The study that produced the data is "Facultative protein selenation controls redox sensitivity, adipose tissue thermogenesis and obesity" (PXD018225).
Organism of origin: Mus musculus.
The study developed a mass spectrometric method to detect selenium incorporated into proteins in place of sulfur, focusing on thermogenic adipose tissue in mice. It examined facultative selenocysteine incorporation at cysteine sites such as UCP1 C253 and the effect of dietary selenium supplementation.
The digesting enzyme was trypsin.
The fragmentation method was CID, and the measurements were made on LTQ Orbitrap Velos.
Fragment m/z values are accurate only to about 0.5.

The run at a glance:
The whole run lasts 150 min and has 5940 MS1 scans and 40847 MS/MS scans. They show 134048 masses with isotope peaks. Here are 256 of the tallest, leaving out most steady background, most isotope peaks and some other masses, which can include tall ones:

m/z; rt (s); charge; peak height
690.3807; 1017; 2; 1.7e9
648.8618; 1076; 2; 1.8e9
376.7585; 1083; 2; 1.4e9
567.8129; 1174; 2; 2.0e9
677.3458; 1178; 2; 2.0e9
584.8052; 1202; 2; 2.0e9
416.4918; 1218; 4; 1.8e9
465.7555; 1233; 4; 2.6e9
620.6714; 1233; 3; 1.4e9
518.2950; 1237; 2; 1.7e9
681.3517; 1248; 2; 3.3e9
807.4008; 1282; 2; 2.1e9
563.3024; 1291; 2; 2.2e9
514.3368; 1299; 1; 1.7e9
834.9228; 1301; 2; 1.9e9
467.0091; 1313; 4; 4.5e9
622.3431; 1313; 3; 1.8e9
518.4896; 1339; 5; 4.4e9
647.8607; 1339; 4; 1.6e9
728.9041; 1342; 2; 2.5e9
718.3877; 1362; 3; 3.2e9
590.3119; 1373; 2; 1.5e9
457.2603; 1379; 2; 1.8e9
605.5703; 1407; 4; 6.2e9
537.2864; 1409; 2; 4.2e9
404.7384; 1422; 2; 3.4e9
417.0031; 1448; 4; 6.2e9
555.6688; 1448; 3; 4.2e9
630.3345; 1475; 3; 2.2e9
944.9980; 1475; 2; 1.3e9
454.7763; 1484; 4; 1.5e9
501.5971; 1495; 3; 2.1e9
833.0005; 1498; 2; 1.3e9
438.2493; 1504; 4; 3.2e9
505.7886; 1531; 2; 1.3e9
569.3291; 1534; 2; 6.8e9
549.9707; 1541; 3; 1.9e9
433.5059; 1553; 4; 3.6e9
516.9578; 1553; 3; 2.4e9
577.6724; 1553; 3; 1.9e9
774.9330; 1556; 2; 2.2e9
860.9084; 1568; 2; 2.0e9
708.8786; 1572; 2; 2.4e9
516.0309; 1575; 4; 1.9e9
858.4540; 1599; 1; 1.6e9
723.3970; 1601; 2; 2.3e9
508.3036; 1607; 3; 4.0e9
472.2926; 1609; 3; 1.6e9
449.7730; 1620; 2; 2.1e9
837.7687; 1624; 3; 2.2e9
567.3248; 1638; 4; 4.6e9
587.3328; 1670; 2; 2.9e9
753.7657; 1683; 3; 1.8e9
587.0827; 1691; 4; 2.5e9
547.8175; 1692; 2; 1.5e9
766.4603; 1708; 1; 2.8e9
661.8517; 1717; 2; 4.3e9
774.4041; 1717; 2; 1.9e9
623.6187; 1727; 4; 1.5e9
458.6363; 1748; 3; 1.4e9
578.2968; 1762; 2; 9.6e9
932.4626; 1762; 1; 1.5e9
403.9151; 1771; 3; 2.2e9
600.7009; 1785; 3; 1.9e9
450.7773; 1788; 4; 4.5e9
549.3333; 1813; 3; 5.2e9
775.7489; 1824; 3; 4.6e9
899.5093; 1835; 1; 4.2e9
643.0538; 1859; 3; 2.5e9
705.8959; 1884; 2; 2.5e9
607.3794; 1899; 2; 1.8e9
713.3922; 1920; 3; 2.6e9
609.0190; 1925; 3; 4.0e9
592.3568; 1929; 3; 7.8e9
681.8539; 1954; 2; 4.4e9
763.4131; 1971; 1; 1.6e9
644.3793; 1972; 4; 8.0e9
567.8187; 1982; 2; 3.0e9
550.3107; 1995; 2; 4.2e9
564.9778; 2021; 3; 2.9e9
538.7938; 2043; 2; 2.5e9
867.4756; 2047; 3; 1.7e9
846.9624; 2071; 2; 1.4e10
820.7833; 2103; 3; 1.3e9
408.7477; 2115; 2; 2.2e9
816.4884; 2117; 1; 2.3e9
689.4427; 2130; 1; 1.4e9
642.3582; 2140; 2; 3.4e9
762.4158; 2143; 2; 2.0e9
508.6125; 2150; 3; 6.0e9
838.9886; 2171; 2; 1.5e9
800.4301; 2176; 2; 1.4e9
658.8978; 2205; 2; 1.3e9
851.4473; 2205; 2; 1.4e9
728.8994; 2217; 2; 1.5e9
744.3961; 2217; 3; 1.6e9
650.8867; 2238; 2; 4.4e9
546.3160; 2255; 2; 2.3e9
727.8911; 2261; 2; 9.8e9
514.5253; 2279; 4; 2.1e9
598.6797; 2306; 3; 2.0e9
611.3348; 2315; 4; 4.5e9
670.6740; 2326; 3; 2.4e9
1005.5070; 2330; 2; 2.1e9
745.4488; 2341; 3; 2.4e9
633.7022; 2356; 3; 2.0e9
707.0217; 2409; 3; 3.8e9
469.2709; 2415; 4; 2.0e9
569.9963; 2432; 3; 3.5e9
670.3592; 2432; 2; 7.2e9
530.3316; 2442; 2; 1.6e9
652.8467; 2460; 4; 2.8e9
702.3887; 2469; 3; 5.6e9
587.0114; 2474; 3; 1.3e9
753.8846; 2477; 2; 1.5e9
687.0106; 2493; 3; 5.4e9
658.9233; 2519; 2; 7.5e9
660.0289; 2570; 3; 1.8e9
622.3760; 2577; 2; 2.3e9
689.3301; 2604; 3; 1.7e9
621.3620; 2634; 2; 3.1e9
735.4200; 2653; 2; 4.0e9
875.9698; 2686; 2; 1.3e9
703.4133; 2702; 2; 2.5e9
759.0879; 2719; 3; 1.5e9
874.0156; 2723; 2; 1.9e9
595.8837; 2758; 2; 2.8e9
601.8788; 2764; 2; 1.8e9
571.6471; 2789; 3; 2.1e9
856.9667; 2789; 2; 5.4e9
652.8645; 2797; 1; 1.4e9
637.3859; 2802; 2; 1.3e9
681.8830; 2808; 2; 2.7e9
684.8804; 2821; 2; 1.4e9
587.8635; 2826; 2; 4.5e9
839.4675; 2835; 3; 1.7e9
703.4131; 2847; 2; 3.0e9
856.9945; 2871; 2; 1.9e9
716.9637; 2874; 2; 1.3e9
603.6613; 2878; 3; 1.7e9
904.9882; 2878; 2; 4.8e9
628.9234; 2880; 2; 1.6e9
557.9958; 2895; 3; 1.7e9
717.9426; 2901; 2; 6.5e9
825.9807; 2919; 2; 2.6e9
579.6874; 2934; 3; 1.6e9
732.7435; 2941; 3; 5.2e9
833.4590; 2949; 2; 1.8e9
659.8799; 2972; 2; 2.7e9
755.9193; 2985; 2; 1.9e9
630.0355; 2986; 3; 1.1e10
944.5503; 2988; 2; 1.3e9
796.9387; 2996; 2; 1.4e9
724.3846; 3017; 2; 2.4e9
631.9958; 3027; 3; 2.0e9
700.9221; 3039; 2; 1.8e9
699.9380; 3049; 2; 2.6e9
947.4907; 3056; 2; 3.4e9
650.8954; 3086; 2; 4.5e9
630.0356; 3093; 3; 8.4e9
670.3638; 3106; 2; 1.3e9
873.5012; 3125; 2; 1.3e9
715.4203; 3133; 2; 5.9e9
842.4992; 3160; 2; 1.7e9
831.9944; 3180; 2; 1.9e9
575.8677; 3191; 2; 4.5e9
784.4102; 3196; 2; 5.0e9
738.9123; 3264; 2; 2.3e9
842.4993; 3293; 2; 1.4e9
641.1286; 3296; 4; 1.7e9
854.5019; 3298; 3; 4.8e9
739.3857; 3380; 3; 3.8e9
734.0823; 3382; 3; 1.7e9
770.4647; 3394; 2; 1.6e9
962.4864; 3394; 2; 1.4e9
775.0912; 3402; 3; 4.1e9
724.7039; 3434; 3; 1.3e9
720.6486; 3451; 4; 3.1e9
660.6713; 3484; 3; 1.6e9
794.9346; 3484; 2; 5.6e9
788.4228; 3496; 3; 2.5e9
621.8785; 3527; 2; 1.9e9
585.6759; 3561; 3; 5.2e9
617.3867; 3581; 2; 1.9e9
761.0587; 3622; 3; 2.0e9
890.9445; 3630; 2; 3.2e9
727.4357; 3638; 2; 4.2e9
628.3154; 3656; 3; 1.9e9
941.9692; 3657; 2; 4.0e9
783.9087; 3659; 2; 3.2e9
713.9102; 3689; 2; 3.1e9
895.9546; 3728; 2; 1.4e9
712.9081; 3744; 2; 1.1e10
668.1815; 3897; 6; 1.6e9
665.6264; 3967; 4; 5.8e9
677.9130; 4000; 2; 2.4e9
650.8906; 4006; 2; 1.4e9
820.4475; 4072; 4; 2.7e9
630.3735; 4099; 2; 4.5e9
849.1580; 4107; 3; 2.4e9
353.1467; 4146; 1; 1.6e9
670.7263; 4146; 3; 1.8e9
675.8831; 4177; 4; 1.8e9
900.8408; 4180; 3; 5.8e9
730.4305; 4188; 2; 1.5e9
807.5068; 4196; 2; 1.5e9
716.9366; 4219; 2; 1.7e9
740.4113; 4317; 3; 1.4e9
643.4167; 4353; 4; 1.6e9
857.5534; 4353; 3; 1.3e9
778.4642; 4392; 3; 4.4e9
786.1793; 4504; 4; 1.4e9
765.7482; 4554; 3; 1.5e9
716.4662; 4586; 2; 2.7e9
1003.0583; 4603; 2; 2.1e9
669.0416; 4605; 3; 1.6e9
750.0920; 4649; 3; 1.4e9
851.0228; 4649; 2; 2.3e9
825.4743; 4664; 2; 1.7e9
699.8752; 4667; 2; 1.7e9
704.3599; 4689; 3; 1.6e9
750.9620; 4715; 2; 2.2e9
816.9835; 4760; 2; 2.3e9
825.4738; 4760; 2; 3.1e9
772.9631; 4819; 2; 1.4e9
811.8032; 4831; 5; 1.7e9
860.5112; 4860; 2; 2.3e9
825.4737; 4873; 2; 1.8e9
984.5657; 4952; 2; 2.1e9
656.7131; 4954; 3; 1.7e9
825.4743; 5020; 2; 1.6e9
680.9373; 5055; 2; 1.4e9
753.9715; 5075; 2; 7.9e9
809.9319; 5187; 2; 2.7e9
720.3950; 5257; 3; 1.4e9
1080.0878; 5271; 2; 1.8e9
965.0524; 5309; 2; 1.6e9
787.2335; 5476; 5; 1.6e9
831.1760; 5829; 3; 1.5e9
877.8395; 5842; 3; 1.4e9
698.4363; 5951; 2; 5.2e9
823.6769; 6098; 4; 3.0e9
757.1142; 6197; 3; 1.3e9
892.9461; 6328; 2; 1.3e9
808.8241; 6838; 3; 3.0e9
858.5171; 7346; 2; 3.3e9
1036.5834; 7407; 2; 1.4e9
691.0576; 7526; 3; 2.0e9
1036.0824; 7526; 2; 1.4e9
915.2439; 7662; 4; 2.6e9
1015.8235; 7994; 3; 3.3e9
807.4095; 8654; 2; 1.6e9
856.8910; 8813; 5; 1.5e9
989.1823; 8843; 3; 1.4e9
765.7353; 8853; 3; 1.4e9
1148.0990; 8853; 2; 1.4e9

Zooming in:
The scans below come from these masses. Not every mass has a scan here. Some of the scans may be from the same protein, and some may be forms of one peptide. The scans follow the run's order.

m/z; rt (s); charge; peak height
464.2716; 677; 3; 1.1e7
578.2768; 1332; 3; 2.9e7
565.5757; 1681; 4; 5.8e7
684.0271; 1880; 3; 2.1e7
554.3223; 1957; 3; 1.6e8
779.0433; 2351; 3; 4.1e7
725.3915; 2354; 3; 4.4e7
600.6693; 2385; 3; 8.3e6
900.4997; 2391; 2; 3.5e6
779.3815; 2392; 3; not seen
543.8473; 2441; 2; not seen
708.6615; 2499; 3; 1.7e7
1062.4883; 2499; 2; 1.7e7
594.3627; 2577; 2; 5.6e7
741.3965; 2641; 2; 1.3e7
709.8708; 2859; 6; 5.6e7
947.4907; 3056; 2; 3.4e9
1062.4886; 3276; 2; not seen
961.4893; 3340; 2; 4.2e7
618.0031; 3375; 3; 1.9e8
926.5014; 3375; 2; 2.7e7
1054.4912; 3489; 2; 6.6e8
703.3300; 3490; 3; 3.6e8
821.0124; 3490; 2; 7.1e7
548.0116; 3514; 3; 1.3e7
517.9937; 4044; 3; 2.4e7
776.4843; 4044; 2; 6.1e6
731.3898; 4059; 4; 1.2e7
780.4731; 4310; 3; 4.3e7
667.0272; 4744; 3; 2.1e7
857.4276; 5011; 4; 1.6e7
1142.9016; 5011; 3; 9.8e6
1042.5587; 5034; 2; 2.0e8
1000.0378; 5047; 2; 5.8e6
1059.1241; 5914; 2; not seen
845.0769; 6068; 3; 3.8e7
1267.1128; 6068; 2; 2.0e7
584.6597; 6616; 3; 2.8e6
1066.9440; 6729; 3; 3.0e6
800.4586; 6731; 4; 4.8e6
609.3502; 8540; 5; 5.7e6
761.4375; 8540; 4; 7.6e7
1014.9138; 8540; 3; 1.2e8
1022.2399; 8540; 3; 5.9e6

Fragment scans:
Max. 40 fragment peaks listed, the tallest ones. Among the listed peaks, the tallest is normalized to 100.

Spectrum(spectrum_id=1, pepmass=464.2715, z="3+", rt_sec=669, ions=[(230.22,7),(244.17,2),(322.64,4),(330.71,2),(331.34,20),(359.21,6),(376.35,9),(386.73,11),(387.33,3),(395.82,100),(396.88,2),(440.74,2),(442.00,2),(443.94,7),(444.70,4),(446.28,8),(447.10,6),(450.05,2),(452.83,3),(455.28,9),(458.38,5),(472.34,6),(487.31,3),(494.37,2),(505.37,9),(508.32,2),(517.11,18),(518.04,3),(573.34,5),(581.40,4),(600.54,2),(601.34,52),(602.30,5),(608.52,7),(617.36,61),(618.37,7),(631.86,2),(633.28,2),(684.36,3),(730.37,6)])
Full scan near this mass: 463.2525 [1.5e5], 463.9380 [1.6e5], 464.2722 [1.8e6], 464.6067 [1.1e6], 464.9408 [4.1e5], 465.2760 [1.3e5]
Proposed peptide: no reliable match

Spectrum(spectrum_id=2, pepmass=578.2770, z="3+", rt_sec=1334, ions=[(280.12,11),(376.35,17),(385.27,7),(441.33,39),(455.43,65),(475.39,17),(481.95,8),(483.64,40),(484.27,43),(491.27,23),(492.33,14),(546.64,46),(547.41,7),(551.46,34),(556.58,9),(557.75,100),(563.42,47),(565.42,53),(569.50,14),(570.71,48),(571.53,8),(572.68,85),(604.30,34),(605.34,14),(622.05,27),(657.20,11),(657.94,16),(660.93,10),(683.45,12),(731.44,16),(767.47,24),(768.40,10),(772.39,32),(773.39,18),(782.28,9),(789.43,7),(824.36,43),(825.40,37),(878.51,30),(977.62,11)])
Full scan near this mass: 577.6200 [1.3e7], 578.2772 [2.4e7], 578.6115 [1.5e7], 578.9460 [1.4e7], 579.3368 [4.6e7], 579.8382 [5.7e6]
Proposed peptide: (+229.16)-EAC(+125.05)GGHGYLAMNR
Match probability: 99%
Annotation:
mz,ion
455.43,b6 2+
483.64,b7 2+
491.27,y4
565.42,b8 2+
604.30,y5
605.34,y5 13C
622.05,b9 2+
657.20,b10 2+
767.47,y6
768.40,y6 13C
772.39,b5
773.39,b5 13C
824.36,y7

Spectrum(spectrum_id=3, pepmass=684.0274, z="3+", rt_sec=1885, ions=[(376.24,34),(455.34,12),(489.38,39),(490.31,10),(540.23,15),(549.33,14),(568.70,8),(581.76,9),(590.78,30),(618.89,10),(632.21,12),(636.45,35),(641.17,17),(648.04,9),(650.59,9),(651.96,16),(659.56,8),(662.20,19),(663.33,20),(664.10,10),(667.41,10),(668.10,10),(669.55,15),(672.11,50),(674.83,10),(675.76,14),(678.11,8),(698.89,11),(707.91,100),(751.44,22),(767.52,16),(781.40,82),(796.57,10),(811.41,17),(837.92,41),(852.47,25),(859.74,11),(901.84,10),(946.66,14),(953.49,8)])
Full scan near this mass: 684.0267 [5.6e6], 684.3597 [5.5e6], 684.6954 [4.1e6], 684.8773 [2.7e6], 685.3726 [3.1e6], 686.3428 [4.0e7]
Proposed peptide: (+229.16)-RDMGGYSTTTDFIK(+229.16)
Match probability: 99%
Annotation:
mz,ion
376.24,y1
455.34,b6 2+
489.38,y2
490.31,y2 13C
540.23,b8-H2O 2+
549.33,b8 2+
590.78,b9-H2O 2+
636.45,y3
650.59,b10 2+
678.11,parent-H2O 3+
698.89,b11-H2O 2+
707.91,b11 2+
751.44,y4
781.40,b12 2+
837.92,b13 2+
852.47,y5
953.49,y6

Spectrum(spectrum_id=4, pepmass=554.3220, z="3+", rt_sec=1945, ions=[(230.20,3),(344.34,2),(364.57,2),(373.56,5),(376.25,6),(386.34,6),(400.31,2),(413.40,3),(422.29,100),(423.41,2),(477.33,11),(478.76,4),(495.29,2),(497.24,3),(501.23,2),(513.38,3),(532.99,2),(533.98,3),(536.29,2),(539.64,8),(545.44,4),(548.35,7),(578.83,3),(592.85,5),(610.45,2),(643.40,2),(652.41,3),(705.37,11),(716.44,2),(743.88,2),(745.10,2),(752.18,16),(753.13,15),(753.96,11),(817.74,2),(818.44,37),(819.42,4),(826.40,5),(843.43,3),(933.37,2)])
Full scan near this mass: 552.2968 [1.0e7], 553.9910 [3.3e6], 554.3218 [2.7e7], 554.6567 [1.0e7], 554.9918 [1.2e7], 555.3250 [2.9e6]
Proposed peptide: (+229.16)-RQLTDLC(+125.05)TK(+229.16)
Match probability: 99%
Annotation:
mz,ion
376.25,y1
386.34,b1
422.29,b5 2+
477.33,y2
478.76,b6 2+
497.24,b2-NH3
592.85,b7 2+
610.45,b3-NH3
643.40,b8 2+
705.37,y3
818.44,y4
819.42,y4 13C
826.40,b5-NH3
843.43,b5
933.37,y5

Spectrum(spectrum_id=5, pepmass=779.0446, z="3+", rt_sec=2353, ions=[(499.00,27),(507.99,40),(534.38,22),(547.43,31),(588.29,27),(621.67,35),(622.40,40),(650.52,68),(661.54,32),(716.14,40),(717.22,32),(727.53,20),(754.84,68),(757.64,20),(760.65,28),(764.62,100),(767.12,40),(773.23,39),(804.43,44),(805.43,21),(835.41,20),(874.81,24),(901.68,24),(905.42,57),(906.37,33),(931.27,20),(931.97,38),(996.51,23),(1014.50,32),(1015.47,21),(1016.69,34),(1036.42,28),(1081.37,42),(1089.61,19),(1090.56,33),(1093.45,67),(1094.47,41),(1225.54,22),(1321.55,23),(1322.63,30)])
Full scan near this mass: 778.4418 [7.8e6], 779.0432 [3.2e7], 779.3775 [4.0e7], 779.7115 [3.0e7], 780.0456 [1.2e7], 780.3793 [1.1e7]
Proposed peptide: (+229.16)-ARDC(+125.05)LTPMGMTSENVAER
Match probability: 99%
Annotation:
mz,ion
507.99,b6 2+
547.43,y10 2+
588.29,y5
650.52,b9 2+
661.54,y12 2+
716.14,b10 2+
757.64,b11-H2O 2+ or b11-NH3 2+
773.23,parent-H2O 3+
804.43,y7
805.43,y7 13C
874.81,b13 2+
905.42,y8
906.37,y8 13C
996.51,b6-H2O
1014.50,b6
1015.47,b6 13C
1016.69,b16 2+
1036.42,y9
1081.37,b17 2+
1093.45,y10
1094.47,y10 13C
1225.54,b8-NH3
1321.55,y12

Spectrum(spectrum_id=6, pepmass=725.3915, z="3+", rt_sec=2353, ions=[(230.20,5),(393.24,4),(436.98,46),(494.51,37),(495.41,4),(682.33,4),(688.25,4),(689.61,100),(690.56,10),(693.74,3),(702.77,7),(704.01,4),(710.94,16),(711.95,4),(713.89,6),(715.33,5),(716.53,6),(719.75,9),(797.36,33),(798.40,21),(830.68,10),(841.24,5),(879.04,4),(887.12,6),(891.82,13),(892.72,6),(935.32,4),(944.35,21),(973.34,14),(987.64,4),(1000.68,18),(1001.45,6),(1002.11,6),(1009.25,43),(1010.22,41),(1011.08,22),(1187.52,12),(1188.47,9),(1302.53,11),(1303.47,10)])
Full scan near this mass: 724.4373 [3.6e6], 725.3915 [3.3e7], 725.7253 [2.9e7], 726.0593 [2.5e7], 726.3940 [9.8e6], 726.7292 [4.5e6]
Proposed peptide: (+229.16)-YTTSDFQDDK(+229.16)LNIR
Match probability: 99%
Annotation:
mz,ion
393.24,b1
436.98,y5 2+
494.51,y6 2+
682.33,b4
689.61,y9 2+
719.75,parent-H2O 3+
797.36,b5
798.40,b5 13C
830.68,b10 2+
841.24,y12 2+
887.12,b11 2+
891.82,y13 2+
944.35,b6
987.64,y6
1000.68,b13 2+
1187.52,b8
1188.47,b8 13C
1302.53,b9
1303.47,b9 13C

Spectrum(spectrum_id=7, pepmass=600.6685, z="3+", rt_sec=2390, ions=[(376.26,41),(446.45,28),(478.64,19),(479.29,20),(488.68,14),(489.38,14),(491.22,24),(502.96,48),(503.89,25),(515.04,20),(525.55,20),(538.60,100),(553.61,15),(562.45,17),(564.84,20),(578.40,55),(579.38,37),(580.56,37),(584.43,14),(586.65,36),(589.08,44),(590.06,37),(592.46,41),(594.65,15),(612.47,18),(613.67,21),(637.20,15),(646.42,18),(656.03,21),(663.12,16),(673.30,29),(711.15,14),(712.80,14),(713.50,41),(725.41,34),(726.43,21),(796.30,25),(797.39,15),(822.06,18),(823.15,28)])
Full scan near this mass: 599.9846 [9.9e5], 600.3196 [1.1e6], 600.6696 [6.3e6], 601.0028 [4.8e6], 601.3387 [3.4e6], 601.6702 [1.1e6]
Proposed peptide: (+229.16)-RNYMPLAFSDK(+229.16)
Match probability: 99%
Annotation:
mz,ion
376.26,y1
446.45,b5 2+ or y6-H2O 2+
491.22,y2
502.96,b6 2+
538.60,b7 2+
578.40,y3
646.42,b3-NH3 or b9-H2O 2+
712.80,b10 2+
725.41,y4
796.30,y5
797.39,y5 13C

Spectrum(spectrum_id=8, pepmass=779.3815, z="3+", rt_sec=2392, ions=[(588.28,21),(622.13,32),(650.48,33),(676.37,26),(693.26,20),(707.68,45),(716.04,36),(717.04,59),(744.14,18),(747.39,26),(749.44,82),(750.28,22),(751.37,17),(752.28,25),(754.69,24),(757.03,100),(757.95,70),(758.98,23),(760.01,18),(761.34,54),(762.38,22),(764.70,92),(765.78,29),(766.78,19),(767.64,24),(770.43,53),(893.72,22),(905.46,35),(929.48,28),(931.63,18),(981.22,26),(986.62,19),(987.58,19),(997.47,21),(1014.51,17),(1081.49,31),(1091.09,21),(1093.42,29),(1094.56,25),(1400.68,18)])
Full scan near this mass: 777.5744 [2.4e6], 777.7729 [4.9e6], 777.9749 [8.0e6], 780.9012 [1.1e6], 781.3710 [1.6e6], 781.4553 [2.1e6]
Proposed peptide: (+229.16)-ARDC(+125.05)LTPMGMTSENVAER at M+1
Match probability: 99%
Annotation:
mz,ion
588.28,y5
622.13,b8 2+
650.48,b9 2+
716.04,b10 2+
717.04,y6
905.46,y8
931.63,b14 2+
981.22,b15 2+
997.47,b6-NH3
1014.51,b6
1081.49,b17 2+
1093.42,y10

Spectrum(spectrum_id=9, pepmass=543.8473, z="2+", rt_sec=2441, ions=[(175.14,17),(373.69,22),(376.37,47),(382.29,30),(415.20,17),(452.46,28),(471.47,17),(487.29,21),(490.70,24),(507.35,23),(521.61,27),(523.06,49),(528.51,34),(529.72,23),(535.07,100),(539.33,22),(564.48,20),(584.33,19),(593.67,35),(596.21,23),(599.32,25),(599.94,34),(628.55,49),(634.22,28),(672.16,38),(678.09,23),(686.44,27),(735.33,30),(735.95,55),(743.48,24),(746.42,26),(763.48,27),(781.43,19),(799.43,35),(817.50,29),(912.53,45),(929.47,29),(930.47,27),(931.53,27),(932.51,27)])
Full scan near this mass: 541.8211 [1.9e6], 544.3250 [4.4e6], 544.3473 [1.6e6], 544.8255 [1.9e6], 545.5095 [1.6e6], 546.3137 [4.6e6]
Proposed peptide: (+229.16)-NAIASILR
Match probability: 98%
Annotation:
mz,ion
175.14,y1
415.20,b2
535.07,parent-H2O 2+
599.32,b4
686.44,b5
743.48,y7
781.43,b6-H2O
799.43,b6
912.53,b7

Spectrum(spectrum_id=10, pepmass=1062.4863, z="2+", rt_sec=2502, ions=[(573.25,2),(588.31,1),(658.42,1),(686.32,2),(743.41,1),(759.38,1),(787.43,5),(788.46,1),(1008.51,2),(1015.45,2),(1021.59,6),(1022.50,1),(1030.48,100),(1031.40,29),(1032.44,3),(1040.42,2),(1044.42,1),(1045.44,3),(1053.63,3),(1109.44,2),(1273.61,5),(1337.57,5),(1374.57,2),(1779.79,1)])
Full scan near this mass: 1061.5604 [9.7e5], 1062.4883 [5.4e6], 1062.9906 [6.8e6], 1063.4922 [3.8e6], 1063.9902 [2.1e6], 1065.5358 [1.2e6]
Proposed peptide: (+229.16)-DC(+125.05)LTPMGM(+15.99)TSENVAER
Match probability: 85%
Alternative assignments: other, 15%
Annotation:
mz,ion
573.25,b2
588.31,y5
686.32,b3
1015.45,b6
1053.63,parent-H2O 2+
1337.57,y12

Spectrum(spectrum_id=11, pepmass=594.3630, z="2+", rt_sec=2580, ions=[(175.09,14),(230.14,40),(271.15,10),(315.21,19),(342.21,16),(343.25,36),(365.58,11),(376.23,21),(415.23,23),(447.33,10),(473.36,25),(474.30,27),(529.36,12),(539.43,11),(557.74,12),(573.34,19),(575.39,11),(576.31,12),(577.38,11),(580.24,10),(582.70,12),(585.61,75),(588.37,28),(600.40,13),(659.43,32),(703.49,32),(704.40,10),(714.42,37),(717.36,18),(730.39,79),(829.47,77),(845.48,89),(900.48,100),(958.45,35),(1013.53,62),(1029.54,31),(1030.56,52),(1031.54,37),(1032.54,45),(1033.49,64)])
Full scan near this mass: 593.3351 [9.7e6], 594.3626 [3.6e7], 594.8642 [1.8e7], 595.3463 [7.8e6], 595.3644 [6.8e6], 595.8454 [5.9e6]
Proposed peptide: (+229.16)-LMNAAVALR
Match probability: 99%
Annotation:
mz,ion
175.09,y1
230.14,y4 2+
271.15,y2-NH3
315.21,a1
342.21,y3-NH3
343.25,b1
474.30,b2
529.36,y5
585.61,parent-H2O 2+
588.37,b3
600.40,y6
659.43,b4
714.42,y7
730.39,b5
829.47,b6
845.48,y8
900.48,b7
1013.53,b8

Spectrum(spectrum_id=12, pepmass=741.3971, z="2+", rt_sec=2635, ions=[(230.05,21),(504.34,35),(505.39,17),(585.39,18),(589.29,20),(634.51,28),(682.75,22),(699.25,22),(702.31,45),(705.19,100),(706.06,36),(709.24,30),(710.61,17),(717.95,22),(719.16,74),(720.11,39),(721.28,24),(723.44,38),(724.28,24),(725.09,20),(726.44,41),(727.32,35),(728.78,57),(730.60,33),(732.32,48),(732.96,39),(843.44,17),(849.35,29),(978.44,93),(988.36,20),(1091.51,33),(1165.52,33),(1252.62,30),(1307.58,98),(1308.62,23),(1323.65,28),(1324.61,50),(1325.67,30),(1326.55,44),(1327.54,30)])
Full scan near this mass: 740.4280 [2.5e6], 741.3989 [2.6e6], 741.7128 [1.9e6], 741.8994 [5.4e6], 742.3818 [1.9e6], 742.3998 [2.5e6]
Proposed peptide: (+229.16)-SSANLFEITDR
Match probability: 99%
Annotation:
mz,ion
504.34,y4 or y8 2+
589.29,b4
702.31,b5
732.32,parent-H2O 2+
849.35,b6
978.44,b7
1091.51,b8
1165.52,y10
1307.58,b10
1308.62,b10 13C

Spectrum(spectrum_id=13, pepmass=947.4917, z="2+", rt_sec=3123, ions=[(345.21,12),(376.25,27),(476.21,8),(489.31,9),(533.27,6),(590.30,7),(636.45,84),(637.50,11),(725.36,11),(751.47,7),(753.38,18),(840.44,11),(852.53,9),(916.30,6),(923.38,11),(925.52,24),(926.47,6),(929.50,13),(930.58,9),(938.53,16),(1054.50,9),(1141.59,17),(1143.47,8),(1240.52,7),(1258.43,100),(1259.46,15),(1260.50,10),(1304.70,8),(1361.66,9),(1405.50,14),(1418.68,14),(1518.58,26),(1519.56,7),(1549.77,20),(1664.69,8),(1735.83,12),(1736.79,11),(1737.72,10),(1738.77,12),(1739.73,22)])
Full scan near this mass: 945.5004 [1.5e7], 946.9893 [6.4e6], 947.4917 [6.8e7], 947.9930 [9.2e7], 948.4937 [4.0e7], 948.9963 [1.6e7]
Compared with scan 3, this peptide measures about 156.09 Da lighter. Recurring here: that scan's y1, y2, y3, y4 and y5.
Proposed peptide: (+229.16)-DMGGYSTTTDFIK(+229.16)
Match probability: 99%
Annotation:
mz,ion
345.21,b1
376.25,y1
476.21,b2
489.31,y2
533.27,b3
590.30,b4
636.45,y3
637.50,y3 13C
725.36,a5
751.47,y4
753.38,b5
840.44,b6
852.53,y5
923.38,b7-H2O
938.53,parent-H2O 2+
1054.50,y7
1141.59,y8
1143.47,b9
1240.52,b10-H2O
1258.43,b10
1259.46,b10 13C
1304.70,y9
1361.66,y10
1405.50,b11
1418.68,y11
1518.58,b12
1519.56,b12 13C
1549.77,y12

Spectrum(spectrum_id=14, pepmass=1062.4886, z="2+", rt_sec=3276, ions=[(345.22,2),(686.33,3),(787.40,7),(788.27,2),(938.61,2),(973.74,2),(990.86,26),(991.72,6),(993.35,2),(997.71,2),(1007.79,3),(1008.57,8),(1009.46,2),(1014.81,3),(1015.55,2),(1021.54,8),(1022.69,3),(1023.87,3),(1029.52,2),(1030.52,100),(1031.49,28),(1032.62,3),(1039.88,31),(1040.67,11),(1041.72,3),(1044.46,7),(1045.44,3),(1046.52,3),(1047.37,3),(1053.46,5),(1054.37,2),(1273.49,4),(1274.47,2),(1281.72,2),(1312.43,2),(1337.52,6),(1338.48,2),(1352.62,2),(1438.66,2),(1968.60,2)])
The same precursor as scan 10, but 13 min later. The peaks in common include that scan's b3, b6 and y12.
Proposed peptide: (+229.16)-DC(+125.05)LTPMGM(+15.99)TSENVAER
Match probability: 75%
Alternative assignments: (+229.16)-DC(+125.05)LTPM(+15.99)GMTSENVAER, 15%
The doubt is over which residue is modified.
Annotation for the leading candidate:
mz,ion
345.22,b1
686.33,b3
997.71,b6-H2O
1015.55,b6
1044.46,a7
1053.46,parent-H2O 2+
1337.52,y12
1338.48,y12 13C
1438.66,y13

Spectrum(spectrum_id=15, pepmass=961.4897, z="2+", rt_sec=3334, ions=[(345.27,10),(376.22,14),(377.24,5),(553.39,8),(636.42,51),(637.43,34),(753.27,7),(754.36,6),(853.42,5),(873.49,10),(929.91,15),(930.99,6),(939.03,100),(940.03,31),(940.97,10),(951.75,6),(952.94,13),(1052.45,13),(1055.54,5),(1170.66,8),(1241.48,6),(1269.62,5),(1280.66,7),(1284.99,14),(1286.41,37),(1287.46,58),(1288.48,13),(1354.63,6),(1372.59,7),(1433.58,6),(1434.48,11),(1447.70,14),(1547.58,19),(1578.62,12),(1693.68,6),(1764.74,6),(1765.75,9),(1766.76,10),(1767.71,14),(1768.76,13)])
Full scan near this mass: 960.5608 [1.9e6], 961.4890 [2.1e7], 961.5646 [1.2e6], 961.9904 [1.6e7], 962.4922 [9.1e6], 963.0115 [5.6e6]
Proposed peptide: (+229.16)-DMGGYSTT(+27.99)TDFIK(+229.16)
Match probability: 15%
Alternative assignments: (+229.16)-DMGGYS(+27.99)TTTDFIK(+229.16), 10%; (+229.16)-DMGGYST(+27.99)TTDFIK(+229.16), 10%; other, 65%
The doubt is over which residue is modified.
Annotation for the leading candidate:
mz,ion
345.27,b1
376.22,y1
636.42,y3
753.27,b5
1052.45,b8-H2O
1286.41,b10
1372.59,y10-NH3
1433.58,b11

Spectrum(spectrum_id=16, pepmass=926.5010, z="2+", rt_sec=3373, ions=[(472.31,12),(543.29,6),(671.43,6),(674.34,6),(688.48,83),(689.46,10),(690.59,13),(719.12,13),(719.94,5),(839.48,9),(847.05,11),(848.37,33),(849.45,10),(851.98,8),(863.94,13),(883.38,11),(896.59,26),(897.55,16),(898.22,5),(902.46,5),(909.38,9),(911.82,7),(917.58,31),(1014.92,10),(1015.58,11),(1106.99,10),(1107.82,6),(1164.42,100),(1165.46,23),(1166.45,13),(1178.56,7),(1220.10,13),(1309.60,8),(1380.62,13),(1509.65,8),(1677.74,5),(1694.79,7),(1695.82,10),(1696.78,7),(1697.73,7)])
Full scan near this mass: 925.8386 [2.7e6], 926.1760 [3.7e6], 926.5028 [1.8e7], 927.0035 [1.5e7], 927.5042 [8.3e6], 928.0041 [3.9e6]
Proposed peptide: (+229.16)-LEAMC(+125.05)FDGVK(+229.16)R
Match probability: 99%
Annotation:
mz,ion
472.31,b2
543.29,b3
671.43,y4-NH3
674.34,b4
688.48,y4
689.46,y4 13C
839.48,b10 2+
902.46,b5
917.58,parent-H2O 2+
1164.42,b7
1165.46,b7 13C
1178.56,y7
1309.60,y8
1380.62,y9
1509.65,y10
1677.74,b10

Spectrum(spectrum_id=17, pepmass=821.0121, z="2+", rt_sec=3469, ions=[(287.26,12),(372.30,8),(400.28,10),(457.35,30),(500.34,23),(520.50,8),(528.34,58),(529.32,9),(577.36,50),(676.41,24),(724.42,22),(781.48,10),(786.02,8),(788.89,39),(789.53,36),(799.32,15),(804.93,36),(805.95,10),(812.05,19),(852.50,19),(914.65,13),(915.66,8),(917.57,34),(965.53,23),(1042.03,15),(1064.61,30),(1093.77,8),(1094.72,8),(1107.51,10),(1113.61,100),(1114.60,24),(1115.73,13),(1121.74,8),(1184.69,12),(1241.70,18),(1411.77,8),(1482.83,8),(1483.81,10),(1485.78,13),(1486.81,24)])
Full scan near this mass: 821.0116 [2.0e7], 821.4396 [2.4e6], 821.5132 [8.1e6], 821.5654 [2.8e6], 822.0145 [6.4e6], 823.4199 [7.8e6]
Proposed peptide: (+229.16)-GLGAPVGALVGGSK(+229.16)
Match probability: 99%
Annotation:
mz,ion
287.26,b1
372.30,a2
400.28,b2
457.35,b3
500.34,a4
520.50,y3
528.34,b4
529.32,b4 13C
577.36,y4
676.41,y5
724.42,b6
781.48,b7
789.53,y6
812.05,parent-H2O 2+
852.50,b8
917.57,y8
965.53,b9
1064.61,b10
1113.61,y10
1114.60,y10 13C
1121.74,b11
1184.69,y11
1241.70,y12

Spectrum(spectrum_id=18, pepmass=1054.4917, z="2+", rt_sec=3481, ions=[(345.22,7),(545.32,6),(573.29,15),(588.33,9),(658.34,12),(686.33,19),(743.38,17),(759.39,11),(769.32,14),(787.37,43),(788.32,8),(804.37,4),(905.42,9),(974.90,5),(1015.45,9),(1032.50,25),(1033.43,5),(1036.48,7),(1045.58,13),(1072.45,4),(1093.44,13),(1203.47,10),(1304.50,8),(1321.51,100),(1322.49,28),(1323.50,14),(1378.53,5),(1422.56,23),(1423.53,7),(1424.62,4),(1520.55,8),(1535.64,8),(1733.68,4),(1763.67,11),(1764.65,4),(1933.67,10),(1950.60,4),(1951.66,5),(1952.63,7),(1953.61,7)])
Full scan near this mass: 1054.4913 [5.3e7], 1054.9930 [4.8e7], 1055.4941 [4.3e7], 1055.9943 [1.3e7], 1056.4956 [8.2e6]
Compared with scan 10, the neutral mass is about 15.99 Da lighter. Recurring here: scan 10's b2, b3, b6 and y5. Moved by the same mass: that scan's y12 to 1321.51.
Proposed peptide: (+229.16)-DC(+125.05)LTPMGMTSENVAER
Match probability: 99%
Annotation:
mz,ion
345.22,b1
545.32,a2
573.29,b2
588.33,y5
658.34,a3
686.33,b3
759.39,a4 or y14-H2O 2+
769.32,b4-H2O
787.37,b4
788.32,b4 13C
804.37,y7
905.42,y8
1015.45,b6
1036.48,y9
1045.58,parent-H2O 2+
1072.45,b7
1093.44,y10
1203.47,b8
1304.50,b9
1321.51,y12
1322.49,y12 13C
1422.56,y13
1423.53,y13 13C
1520.55,b11
1535.64,y14
1733.68,b13
1763.67,y15
1764.65,y15 13C
1933.67,b15

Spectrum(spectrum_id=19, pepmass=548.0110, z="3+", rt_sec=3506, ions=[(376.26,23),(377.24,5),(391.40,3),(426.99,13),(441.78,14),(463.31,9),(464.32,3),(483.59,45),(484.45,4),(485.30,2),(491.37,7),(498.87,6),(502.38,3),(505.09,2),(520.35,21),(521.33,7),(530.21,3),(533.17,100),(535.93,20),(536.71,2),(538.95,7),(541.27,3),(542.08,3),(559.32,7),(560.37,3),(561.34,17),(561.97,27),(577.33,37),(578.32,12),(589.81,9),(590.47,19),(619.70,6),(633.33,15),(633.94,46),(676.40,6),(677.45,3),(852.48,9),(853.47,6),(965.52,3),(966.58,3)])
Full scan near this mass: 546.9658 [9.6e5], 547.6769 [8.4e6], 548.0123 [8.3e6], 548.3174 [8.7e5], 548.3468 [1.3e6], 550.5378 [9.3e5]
Proposed peptide: (+229.16)-GLGAPVGALVGGSK(+229.16) at M+1
Match probability: 99%
Annotation:
mz,ion
376.26,y1
377.24,y1 13C
391.40,b7 2+
426.99,b8 2+
463.31,y2
464.32,y2 13C
483.59,b9 2+
502.38,y3-H2O
520.35,y3
521.33,y3 13C
533.17,b10 2+
559.32,y4-H2O
561.34,b11 2+
577.33,y4
578.32,y4 13C
589.81,b12 2+
633.33,b13 2+
676.40,y5
852.48,b8
853.47,b8 13C
965.52,b9

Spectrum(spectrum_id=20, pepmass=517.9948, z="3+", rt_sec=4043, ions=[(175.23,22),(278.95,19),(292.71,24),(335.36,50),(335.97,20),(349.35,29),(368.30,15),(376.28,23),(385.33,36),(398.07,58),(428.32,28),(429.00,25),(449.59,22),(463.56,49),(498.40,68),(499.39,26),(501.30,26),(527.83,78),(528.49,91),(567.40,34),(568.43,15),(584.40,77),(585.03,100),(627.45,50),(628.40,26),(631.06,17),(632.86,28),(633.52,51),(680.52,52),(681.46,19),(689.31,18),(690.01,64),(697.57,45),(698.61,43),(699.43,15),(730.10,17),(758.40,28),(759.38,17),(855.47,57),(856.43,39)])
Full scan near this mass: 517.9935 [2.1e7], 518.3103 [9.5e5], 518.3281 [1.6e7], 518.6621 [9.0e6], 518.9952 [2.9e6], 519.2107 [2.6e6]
Proposed peptide: (+229.16)-RVVLPMELPIR
Match probability: 99%
Annotation:
mz,ion
175.23,y1
292.71,b3 2+
349.35,b4 2+
368.30,y3-NH3
385.33,y3
398.07,b5 2+
428.32,y7 2+
463.56,b6 2+
498.40,y4
499.39,y4 13C
527.83,b7 2+
567.40,b3-NH3
568.43,b3-NH3 13C
627.45,y5
628.40,y5 13C
632.86,b9 2+
680.52,b4-NH3 or b10-H2O 2+
689.31,b10 2+
697.57,b4
758.40,y6
759.38,y6 13C
855.47,y7
856.43,y7 13C

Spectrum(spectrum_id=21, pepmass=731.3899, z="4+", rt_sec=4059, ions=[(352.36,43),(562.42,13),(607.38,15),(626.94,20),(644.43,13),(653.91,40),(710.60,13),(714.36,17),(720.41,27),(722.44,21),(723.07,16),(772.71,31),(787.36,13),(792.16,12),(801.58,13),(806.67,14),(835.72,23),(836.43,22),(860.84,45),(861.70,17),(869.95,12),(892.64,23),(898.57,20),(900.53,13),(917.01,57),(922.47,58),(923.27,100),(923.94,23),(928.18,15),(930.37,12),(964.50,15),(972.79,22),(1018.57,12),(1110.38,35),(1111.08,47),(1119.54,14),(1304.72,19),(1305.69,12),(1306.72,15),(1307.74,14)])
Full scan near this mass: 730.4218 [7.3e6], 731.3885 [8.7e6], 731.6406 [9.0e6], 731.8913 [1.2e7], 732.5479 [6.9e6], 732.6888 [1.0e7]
Proposed peptide: (+229.16)-IYTPMEYK(+229.16)GELASYDMQLRR
Match probability: 99%
Annotation:
mz,ion
352.36,y5 2+
607.38,b3
626.94,y10 2+
653.91,y14 3+
772.71,y17 3+
806.67,y18 3+
836.43,b10 2+
860.84,y19 3+
892.64,b11 2+
898.57,y13 2+
917.01,b19 3+
928.18,b12 2+
964.50,b6
1110.38,y16 2+ or b15 2+

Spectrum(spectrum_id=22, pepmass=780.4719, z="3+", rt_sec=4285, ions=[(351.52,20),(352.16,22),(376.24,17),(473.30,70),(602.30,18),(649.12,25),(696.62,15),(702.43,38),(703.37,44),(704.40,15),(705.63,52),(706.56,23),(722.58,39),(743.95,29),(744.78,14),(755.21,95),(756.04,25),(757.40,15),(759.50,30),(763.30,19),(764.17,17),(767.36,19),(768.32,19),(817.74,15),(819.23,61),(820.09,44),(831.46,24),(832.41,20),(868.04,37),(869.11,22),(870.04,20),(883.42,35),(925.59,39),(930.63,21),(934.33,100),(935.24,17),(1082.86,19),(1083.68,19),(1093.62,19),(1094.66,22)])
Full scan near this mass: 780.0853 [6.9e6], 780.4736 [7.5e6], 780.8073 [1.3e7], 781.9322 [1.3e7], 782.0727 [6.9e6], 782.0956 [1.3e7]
Proposed peptide: (+229.16)-K(+229.16)DPPWITLVQTEPK(+229.16)
Match probability: 99%
Annotation:
mz,ion
352.16,y4 2+ or b2 2+
376.24,y1
473.30,y2
602.30,y3
649.12,b7 2+
696.62,b8-H2O 2+
702.43,b2
703.37,y4
704.40,y4 13C
705.63,b8 2+
722.58,y10 2+
755.21,b9 2+
819.23,b10 2+ or y12 2+
831.46,y5
930.63,y6
934.33,b12 2+

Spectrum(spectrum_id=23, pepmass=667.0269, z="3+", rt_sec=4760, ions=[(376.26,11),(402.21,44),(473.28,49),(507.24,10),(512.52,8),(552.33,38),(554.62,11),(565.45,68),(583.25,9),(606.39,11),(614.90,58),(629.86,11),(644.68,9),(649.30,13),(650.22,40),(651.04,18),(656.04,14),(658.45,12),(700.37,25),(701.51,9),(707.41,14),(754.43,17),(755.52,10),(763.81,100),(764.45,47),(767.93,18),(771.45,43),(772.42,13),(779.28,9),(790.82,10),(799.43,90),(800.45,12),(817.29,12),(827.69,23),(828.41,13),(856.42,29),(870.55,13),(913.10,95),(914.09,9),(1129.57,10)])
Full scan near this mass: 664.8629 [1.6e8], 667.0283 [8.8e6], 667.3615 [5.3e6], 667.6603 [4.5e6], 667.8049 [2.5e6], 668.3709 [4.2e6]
Proposed peptide: (+229.16)-QC(+125.05)SSGLQAVANIAGGIR
Match probability: 90%
Annotation:
mz,ion
402.21,y4
473.28,y5
565.45,b8 2+
614.90,b9 2+
650.22,b10 2+
700.37,y7
701.51,y7 13C
707.41,y15 2+ or b11 2+
754.43,y8-NH3
755.52,y8-NH3 13C
763.81,b12 2+
771.45,y8
772.42,y8 13C
799.43,b13 2+
817.29,b5
828.41,b14 2+
856.42,b15 2+
870.55,y9
913.10,b16 2+
1129.57,b8

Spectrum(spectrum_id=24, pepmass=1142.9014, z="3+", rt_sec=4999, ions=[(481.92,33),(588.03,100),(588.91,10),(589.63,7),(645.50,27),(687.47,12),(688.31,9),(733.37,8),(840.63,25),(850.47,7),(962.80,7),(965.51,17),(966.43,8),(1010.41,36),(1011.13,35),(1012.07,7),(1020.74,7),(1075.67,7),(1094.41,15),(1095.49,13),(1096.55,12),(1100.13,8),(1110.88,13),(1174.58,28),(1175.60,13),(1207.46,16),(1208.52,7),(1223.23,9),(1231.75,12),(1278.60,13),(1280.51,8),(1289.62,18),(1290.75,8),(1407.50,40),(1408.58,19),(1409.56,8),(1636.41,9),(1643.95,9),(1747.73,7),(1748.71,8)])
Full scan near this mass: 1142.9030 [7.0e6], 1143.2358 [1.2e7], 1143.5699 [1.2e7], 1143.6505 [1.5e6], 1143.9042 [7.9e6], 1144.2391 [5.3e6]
Proposed peptide: (+229.16)-DAAAEYDELAEPQDFQDDPDIVAFRK(+229.16)
Match probability: 90%
Annotation:
mz,ion
481.92,y6 2+
588.03,y8 2+
645.50,y9 2+
687.47,b5
733.37,y4-NH3
840.63,y12 2+
850.47,b6
962.80,y6
965.51,b7
966.43,b7 13C
1010.41,y15 2+
1094.41,b8
1110.88,y17 2+
1174.58,y8
1207.46,b9
1208.52,b9 13C
1231.75,y19 2+
1278.60,b10
1289.62,y9 or b21 2+
1407.50,b11
1408.58,b11 13C
1747.73,b14
1748.71,b14 13C

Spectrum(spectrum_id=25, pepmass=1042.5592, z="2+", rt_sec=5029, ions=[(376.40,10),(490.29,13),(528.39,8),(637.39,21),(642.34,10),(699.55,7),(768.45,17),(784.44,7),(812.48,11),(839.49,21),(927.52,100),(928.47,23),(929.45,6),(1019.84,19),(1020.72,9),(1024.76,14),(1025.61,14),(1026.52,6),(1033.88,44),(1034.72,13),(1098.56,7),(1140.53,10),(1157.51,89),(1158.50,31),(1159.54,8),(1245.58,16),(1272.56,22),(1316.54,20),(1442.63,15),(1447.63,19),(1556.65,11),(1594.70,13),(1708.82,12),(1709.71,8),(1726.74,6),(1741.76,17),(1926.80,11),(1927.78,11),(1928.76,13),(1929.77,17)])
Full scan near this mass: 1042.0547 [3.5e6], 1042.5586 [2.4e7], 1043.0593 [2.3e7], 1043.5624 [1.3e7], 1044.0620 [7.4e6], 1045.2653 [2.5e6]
Proposed peptide: (+229.16)-LGQNGLDNGFAMFNK(+229.16)
Match probability: 99%
Annotation:
mz,ion
376.40,y1
490.29,y2
528.39,b3
637.39,y3
642.34,b4
768.45,y4
784.44,a6
812.48,b6
839.49,y5
927.52,b7
928.47,b7 13C
1033.88,parent-H2O 2+
1098.56,b9
1140.53,y8-NH3
1157.51,y8
1158.50,y8 13C
1245.58,b10
1272.56,y9
1316.54,b11
1442.63,y11
1447.63,b12
1556.65,y12
1594.70,b13
1708.82,b14
1709.71,b14 13C
1741.76,y14

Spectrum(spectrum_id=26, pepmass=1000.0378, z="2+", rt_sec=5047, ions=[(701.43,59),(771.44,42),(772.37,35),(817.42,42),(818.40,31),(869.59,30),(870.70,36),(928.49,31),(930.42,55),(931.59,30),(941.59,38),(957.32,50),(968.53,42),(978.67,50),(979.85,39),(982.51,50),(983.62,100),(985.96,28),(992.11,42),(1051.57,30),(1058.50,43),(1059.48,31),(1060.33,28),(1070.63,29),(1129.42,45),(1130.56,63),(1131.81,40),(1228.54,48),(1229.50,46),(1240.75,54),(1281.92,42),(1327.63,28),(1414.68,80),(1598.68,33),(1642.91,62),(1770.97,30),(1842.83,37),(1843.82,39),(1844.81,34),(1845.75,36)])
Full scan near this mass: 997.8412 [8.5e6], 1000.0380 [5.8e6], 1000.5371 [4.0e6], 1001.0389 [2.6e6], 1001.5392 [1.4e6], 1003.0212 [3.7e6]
Same neutral mass as scan 23, at another charge, but 5 min later. Recurring here: that scan's b5, b8, y8 and y9.
Proposed peptide: (+229.16)-QC(+125.05)SSGLQAVANIAGGIR
Match probability: 90%
Annotation:
mz,ion
771.44,y8
817.42,b5
870.70,y9
930.42,b6
931.59,b6 13C
941.59,y10
1058.50,b7
1059.48,b7 13C
1129.42,b8
1228.54,b9
1229.50,b9 13C

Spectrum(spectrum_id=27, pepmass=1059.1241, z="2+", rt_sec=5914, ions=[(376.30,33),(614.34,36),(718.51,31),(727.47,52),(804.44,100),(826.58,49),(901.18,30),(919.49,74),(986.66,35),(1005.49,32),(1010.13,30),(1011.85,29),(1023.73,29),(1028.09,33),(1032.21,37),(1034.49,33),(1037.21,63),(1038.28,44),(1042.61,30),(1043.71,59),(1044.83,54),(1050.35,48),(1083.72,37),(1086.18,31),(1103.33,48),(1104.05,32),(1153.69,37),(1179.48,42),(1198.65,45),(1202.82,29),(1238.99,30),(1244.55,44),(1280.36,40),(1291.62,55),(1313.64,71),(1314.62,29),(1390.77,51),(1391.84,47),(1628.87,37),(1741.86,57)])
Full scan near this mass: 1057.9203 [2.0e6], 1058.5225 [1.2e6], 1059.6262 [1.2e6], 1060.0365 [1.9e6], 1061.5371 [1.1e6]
Proposed peptide: unassigned

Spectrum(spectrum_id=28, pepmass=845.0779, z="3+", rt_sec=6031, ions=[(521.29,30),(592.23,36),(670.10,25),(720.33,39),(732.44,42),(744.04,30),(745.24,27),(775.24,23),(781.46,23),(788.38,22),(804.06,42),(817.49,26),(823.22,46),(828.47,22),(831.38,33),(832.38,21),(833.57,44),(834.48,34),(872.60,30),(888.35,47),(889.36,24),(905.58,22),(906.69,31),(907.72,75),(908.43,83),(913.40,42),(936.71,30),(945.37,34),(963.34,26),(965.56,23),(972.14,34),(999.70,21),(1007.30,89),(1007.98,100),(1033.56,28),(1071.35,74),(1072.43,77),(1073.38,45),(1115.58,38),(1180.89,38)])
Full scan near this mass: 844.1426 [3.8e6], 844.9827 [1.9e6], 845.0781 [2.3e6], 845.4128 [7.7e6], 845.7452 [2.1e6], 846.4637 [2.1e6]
Proposed peptide: (+229.16)-DC(+125.05)FSTYPLGFSQLQASQMR
Match probability: 90%
Annotation:
mz,ion
521.29,y4
592.23,y5
670.10,b9 2+
720.33,y6 or b3
833.57,y7
907.72,y16 2+ or b13 2+
908.43,b5
1007.30,b15 2+
1071.35,b6

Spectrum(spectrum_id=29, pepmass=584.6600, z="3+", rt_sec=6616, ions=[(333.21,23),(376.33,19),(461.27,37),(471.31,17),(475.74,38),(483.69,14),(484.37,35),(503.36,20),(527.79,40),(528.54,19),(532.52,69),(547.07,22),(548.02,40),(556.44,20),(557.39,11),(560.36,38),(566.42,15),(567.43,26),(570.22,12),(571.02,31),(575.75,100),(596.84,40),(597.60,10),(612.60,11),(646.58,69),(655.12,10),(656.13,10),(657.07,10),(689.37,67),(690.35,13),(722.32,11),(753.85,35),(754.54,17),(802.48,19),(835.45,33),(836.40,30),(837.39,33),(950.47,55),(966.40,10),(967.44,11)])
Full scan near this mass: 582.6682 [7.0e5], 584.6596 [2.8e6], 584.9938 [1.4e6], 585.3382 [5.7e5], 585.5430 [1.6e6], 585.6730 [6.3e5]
Proposed peptide: (+229.16)-TIFMDLIEVQSAR
Match probability: 99%
Annotation:
mz,ion
333.21,y3
461.27,y4
475.74,b6 2+
532.52,b7 2+
560.36,y5
596.84,b8 2+
646.58,b9 2+
655.12,y11 2+
689.37,y6
690.35,y6 13C
722.32,b4
753.85,b11 2+
802.48,y7
837.39,b5
950.47,b6

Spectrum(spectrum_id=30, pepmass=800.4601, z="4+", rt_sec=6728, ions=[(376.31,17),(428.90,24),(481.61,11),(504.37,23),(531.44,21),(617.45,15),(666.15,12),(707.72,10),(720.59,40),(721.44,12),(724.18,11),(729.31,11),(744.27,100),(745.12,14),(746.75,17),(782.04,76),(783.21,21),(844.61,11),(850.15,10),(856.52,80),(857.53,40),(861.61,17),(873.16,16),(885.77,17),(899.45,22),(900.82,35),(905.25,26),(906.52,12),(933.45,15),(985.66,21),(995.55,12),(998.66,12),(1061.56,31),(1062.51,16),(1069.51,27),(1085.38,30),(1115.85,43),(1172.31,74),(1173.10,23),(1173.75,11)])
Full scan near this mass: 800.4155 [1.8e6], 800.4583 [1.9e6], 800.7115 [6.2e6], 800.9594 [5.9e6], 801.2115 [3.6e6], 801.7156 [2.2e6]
Proposed peptide: (+229.16)-RSYAVVGVPPDVMGIGPAYAIPAALQK(+229.16)
Match probability: 90%
Annotation:
mz,ion
376.31,y1
428.90,y6 2+
504.37,y2
531.44,b8 2+
617.45,y3
856.52,y6
857.53,y6 13C
998.66,b18 2+
1061.56,b8
1062.51,b8 13C
1069.51,y19 2+
1115.85,b20 2+
1172.31,b21 2+

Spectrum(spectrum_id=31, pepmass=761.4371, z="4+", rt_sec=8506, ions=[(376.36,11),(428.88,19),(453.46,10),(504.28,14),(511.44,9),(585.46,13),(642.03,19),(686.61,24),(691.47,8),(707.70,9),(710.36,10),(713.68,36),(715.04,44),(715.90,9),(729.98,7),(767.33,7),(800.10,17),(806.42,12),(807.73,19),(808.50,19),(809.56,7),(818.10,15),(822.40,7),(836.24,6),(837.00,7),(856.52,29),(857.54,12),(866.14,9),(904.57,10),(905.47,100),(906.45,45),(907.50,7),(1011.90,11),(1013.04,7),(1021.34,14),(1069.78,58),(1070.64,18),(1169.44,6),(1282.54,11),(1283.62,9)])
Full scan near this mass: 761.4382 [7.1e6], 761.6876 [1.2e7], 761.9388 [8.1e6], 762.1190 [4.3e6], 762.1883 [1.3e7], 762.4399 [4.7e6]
Relative to scan 30, this peptide measures about 156.09 Da lighter. Recurring here: that scan's y1, y2, y6, y6 2+ and y19 2+. Shifted by that mass, divided by the ion's charge: scan 30's b8 to 905.47 (b7 here), b8 2+ to 453.46 (b7 2+ here).
Proposed peptide: (+229.16)-SYAVVGVPPDVMGIGPAYAIPAALQK(+229.16)
Match probability: 90%
Annotation:
mz,ion
376.36,y1
428.88,y6 2+
453.46,b7 2+
504.28,y2
686.61,y11 2+
715.04,y12 2+
800.10,y14 2+
806.42,b6
807.73,b14 2+
836.24,b15 2+
856.52,y6
857.54,y6 13C
905.47,b7
906.45,b7 13C
1021.34,y18 2+
1069.78,y19 2+
1282.54,y24 2+

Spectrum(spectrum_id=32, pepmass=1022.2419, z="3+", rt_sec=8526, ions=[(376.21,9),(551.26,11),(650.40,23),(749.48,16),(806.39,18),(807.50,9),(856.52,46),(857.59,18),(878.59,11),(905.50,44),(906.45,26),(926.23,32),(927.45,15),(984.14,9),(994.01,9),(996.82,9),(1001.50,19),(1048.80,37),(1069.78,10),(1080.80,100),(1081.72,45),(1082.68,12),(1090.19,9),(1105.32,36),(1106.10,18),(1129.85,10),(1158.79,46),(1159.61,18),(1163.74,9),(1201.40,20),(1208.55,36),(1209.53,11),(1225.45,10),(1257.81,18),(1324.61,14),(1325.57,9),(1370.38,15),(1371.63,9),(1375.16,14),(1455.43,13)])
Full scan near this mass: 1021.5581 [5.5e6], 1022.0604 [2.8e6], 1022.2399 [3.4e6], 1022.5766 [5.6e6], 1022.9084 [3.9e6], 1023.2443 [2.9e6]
Proposed peptide: (+229.16)-SYAVVGVPPDVMGIGPAYAIPAALQK(+229.16) + a sodium ion in place of a proton (+21.982 Da) (site open)
Match probability: 40%
Alternative assignments: other, 60%
Annotation:
mz,ion
376.21,y1
551.26,b3
650.40,b4
749.48,b5
806.39,b6
807.50,b6 13C
856.52,y6
857.59,y6 13C
905.50,b7
906.45,b7 13C
1048.80,b19 2+
1080.80,y19 2+
1105.32,b20 2+
1158.79,y21 2+
1208.55,y22 2+
1257.81,y23 2+
1375.16,y25 2+

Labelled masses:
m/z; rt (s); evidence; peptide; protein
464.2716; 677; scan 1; not assigned; -
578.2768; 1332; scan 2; (+229.16)-EAC(+125.05)GGHGYLAMNR; Acox3
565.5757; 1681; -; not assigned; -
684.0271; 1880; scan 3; (+229.16)-RDMGGYSTTTDFIK(+229.16); Idh3b
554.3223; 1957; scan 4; (+229.16)-RQLTDLC(+125.05)TK(+229.16); Letmd1
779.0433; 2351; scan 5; (+229.16)-ARDC(+125.05)LTPMGMTSENVAER; Acaa1a
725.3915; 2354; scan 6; (+229.16)-YTTSDFQDDK(+229.16)LNIR; Clca3a1
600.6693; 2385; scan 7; (+229.16)-RNYMPLAFSDK(+229.16); Dctn4
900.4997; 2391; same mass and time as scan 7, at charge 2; (+229.16)-RNYMPLAFSDK(+229.16); Dctn4
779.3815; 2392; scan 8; (+229.16)-ARDC(+125.05)LTPMGMTSENVAER at M+1; Acaa1a
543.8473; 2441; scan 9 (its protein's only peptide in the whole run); (+229.16)-NAIASILR; Rgl1 (rests on one peptide)
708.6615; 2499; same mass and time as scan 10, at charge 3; (+229.16)-DC(+125.05)LTPMGM(+15.99)TSENVAER; Acaa1a
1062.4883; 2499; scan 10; (+229.16)-DC(+125.05)LTPMGM(+15.99)TSENVAER; Acaa1a
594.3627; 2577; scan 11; (+229.16)-LMNAAVALR; Tha1
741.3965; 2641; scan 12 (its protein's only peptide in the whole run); (+229.16)-SSANLFEITDR; Tmem104 (rests on one peptide)
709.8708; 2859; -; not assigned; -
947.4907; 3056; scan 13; (+229.16)-DMGGYSTTTDFIK(+229.16); Idh3b
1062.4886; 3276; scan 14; (+229.16)-DC(+125.05)LTPMGM(+15.99)TSENVAER (site uncertain); Acaa1a
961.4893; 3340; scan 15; (+229.16)-DMGGYSTT(+27.99)TDFIK(+229.16) (only a guess); Idh3b, if the peptide is right
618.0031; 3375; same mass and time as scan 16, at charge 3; (+229.16)-LEAMC(+125.05)FDGVK(+229.16)R; Eif1ax
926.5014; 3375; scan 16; (+229.16)-LEAMC(+125.05)FDGVK(+229.16)R; Eif1ax
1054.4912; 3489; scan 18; (+229.16)-DC(+125.05)LTPMGMTSENVAER; Acaa1a
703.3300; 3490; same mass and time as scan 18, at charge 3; (+229.16)-DC(+125.05)LTPMGMTSENVAER; Acaa1a
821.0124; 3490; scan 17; (+229.16)-GLGAPVGALVGGSK(+229.16); Tha1
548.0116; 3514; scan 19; (+229.16)-GLGAPVGALVGGSK(+229.16) at M+1; Tha1
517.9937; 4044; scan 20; (+229.16)-RVVLPMELPIR; Mtco2
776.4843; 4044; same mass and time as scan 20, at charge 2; (+229.16)-RVVLPMELPIR; Mtco2
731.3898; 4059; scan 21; (+229.16)-IYTPMEYK(+229.16)GELASYDMQLRR; Idh3b
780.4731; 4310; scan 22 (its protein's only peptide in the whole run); (+229.16)-K(+229.16)DPPWITLVQTEPK(+229.16); Micall1 (rests on one peptide)
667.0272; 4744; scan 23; (+229.16)-QC(+125.05)SSGLQAVANIAGGIR; Acaa1a (or a close relative)
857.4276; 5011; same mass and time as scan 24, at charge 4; (+229.16)-DAAAEYDELAEPQDFQDDPDIVAFRK(+229.16); Dctn4 (or a close relative)
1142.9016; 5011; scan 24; (+229.16)-DAAAEYDELAEPQDFQDDPDIVAFRK(+229.16); Dctn4 (or a close relative)
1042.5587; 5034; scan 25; (+229.16)-LGQNGLDNGFAMFNK(+229.16); Acox3
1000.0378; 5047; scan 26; (+229.16)-QC(+125.05)SSGLQAVANIAGGIR; Acaa1a (or a close relative)
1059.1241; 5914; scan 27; not assigned; -
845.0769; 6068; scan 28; (+229.16)-DC(+125.05)FSTYPLGFSQLQASQMR; Letmd1
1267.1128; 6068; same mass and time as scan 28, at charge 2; (+229.16)-DC(+125.05)FSTYPLGFSQLQASQMR; Letmd1
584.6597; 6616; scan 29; (+229.16)-TIFMDLIEVQSAR; Acox3
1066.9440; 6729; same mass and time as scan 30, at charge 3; (+229.16)-RSYAVVGVPPDVMGIGPAYAIPAALQK(+229.16); Acaa1a (or a close relative)
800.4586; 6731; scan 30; (+229.16)-RSYAVVGVPPDVMGIGPAYAIPAALQK(+229.16); Acaa1a (or a close relative)
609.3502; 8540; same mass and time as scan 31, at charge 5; (+229.16)-SYAVVGVPPDVMGIGPAYAIPAALQK(+229.16); Acaa1a (or a close relative)
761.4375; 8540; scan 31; (+229.16)-SYAVVGVPPDVMGIGPAYAIPAALQK(+229.16); Acaa1a (or a close relative)
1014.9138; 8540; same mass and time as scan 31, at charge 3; (+229.16)-SYAVVGVPPDVMGIGPAYAIPAALQK(+229.16); Acaa1a (or a close relative)
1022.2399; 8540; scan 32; (+229.16)-SYAVVGVPPDVMGIGPAYAIPAALQK(+229.16) + a sodium ion in place of a proton (+21.982 Da) (site open) (only a guess); Acaa1a (or a close relative), if the peptide is right

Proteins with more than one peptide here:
- Scans 2, 25 and 29: 3 peptides of Peroxisomal acyl-coenzyme A oxidase 3 (Acox3, Q9EPL9). These scans cover residues 251-265, 372-384 and 424-436 of its 700 residues.
- Scans 3, 13 and 21: 3 peptides of Isocitrate dehydrogenase [NAD] subunit, mitochondrial (Idh3b, Q91VA7). These scans cover residues 114-133 and 360-373 of its 384 residues. Scan 15 may belong here too.
- Scans 4 and 28: 2 peptides of LETM1 domain-containing protein 1 (Letmd1, Q924L1). These scans cover residues 212-220 and 237-255 of its 360 residues.
- Scans 5, 8, 10, 14, 18, 23, 26, 30 and 31: 5 peptides of 3-ketoacyl-CoA thiolase A, peroxisomal (Acaa1a, Q921H8). These scans cover residues 122-138, 174-191 and 305-331 of its 424 residues. 3 of the peptides could also come from a close relative. Scan 32 may belong here too.
- Scans 7 and 24: 2 peptides of Isoform 2 of Dynactin subunit 4 (Dctn4, Q8CBY8-2). These scans cover residues 171-181 and 371-396 of its 460 residues. 1 of the peptides could also come from a close relative.
- Scans 11, 17 and 19: 2 peptides of L-threonine aldolase (Tha1, Q6XPS7). These scans cover residues 215-223 and 243-256 of its 400 residues.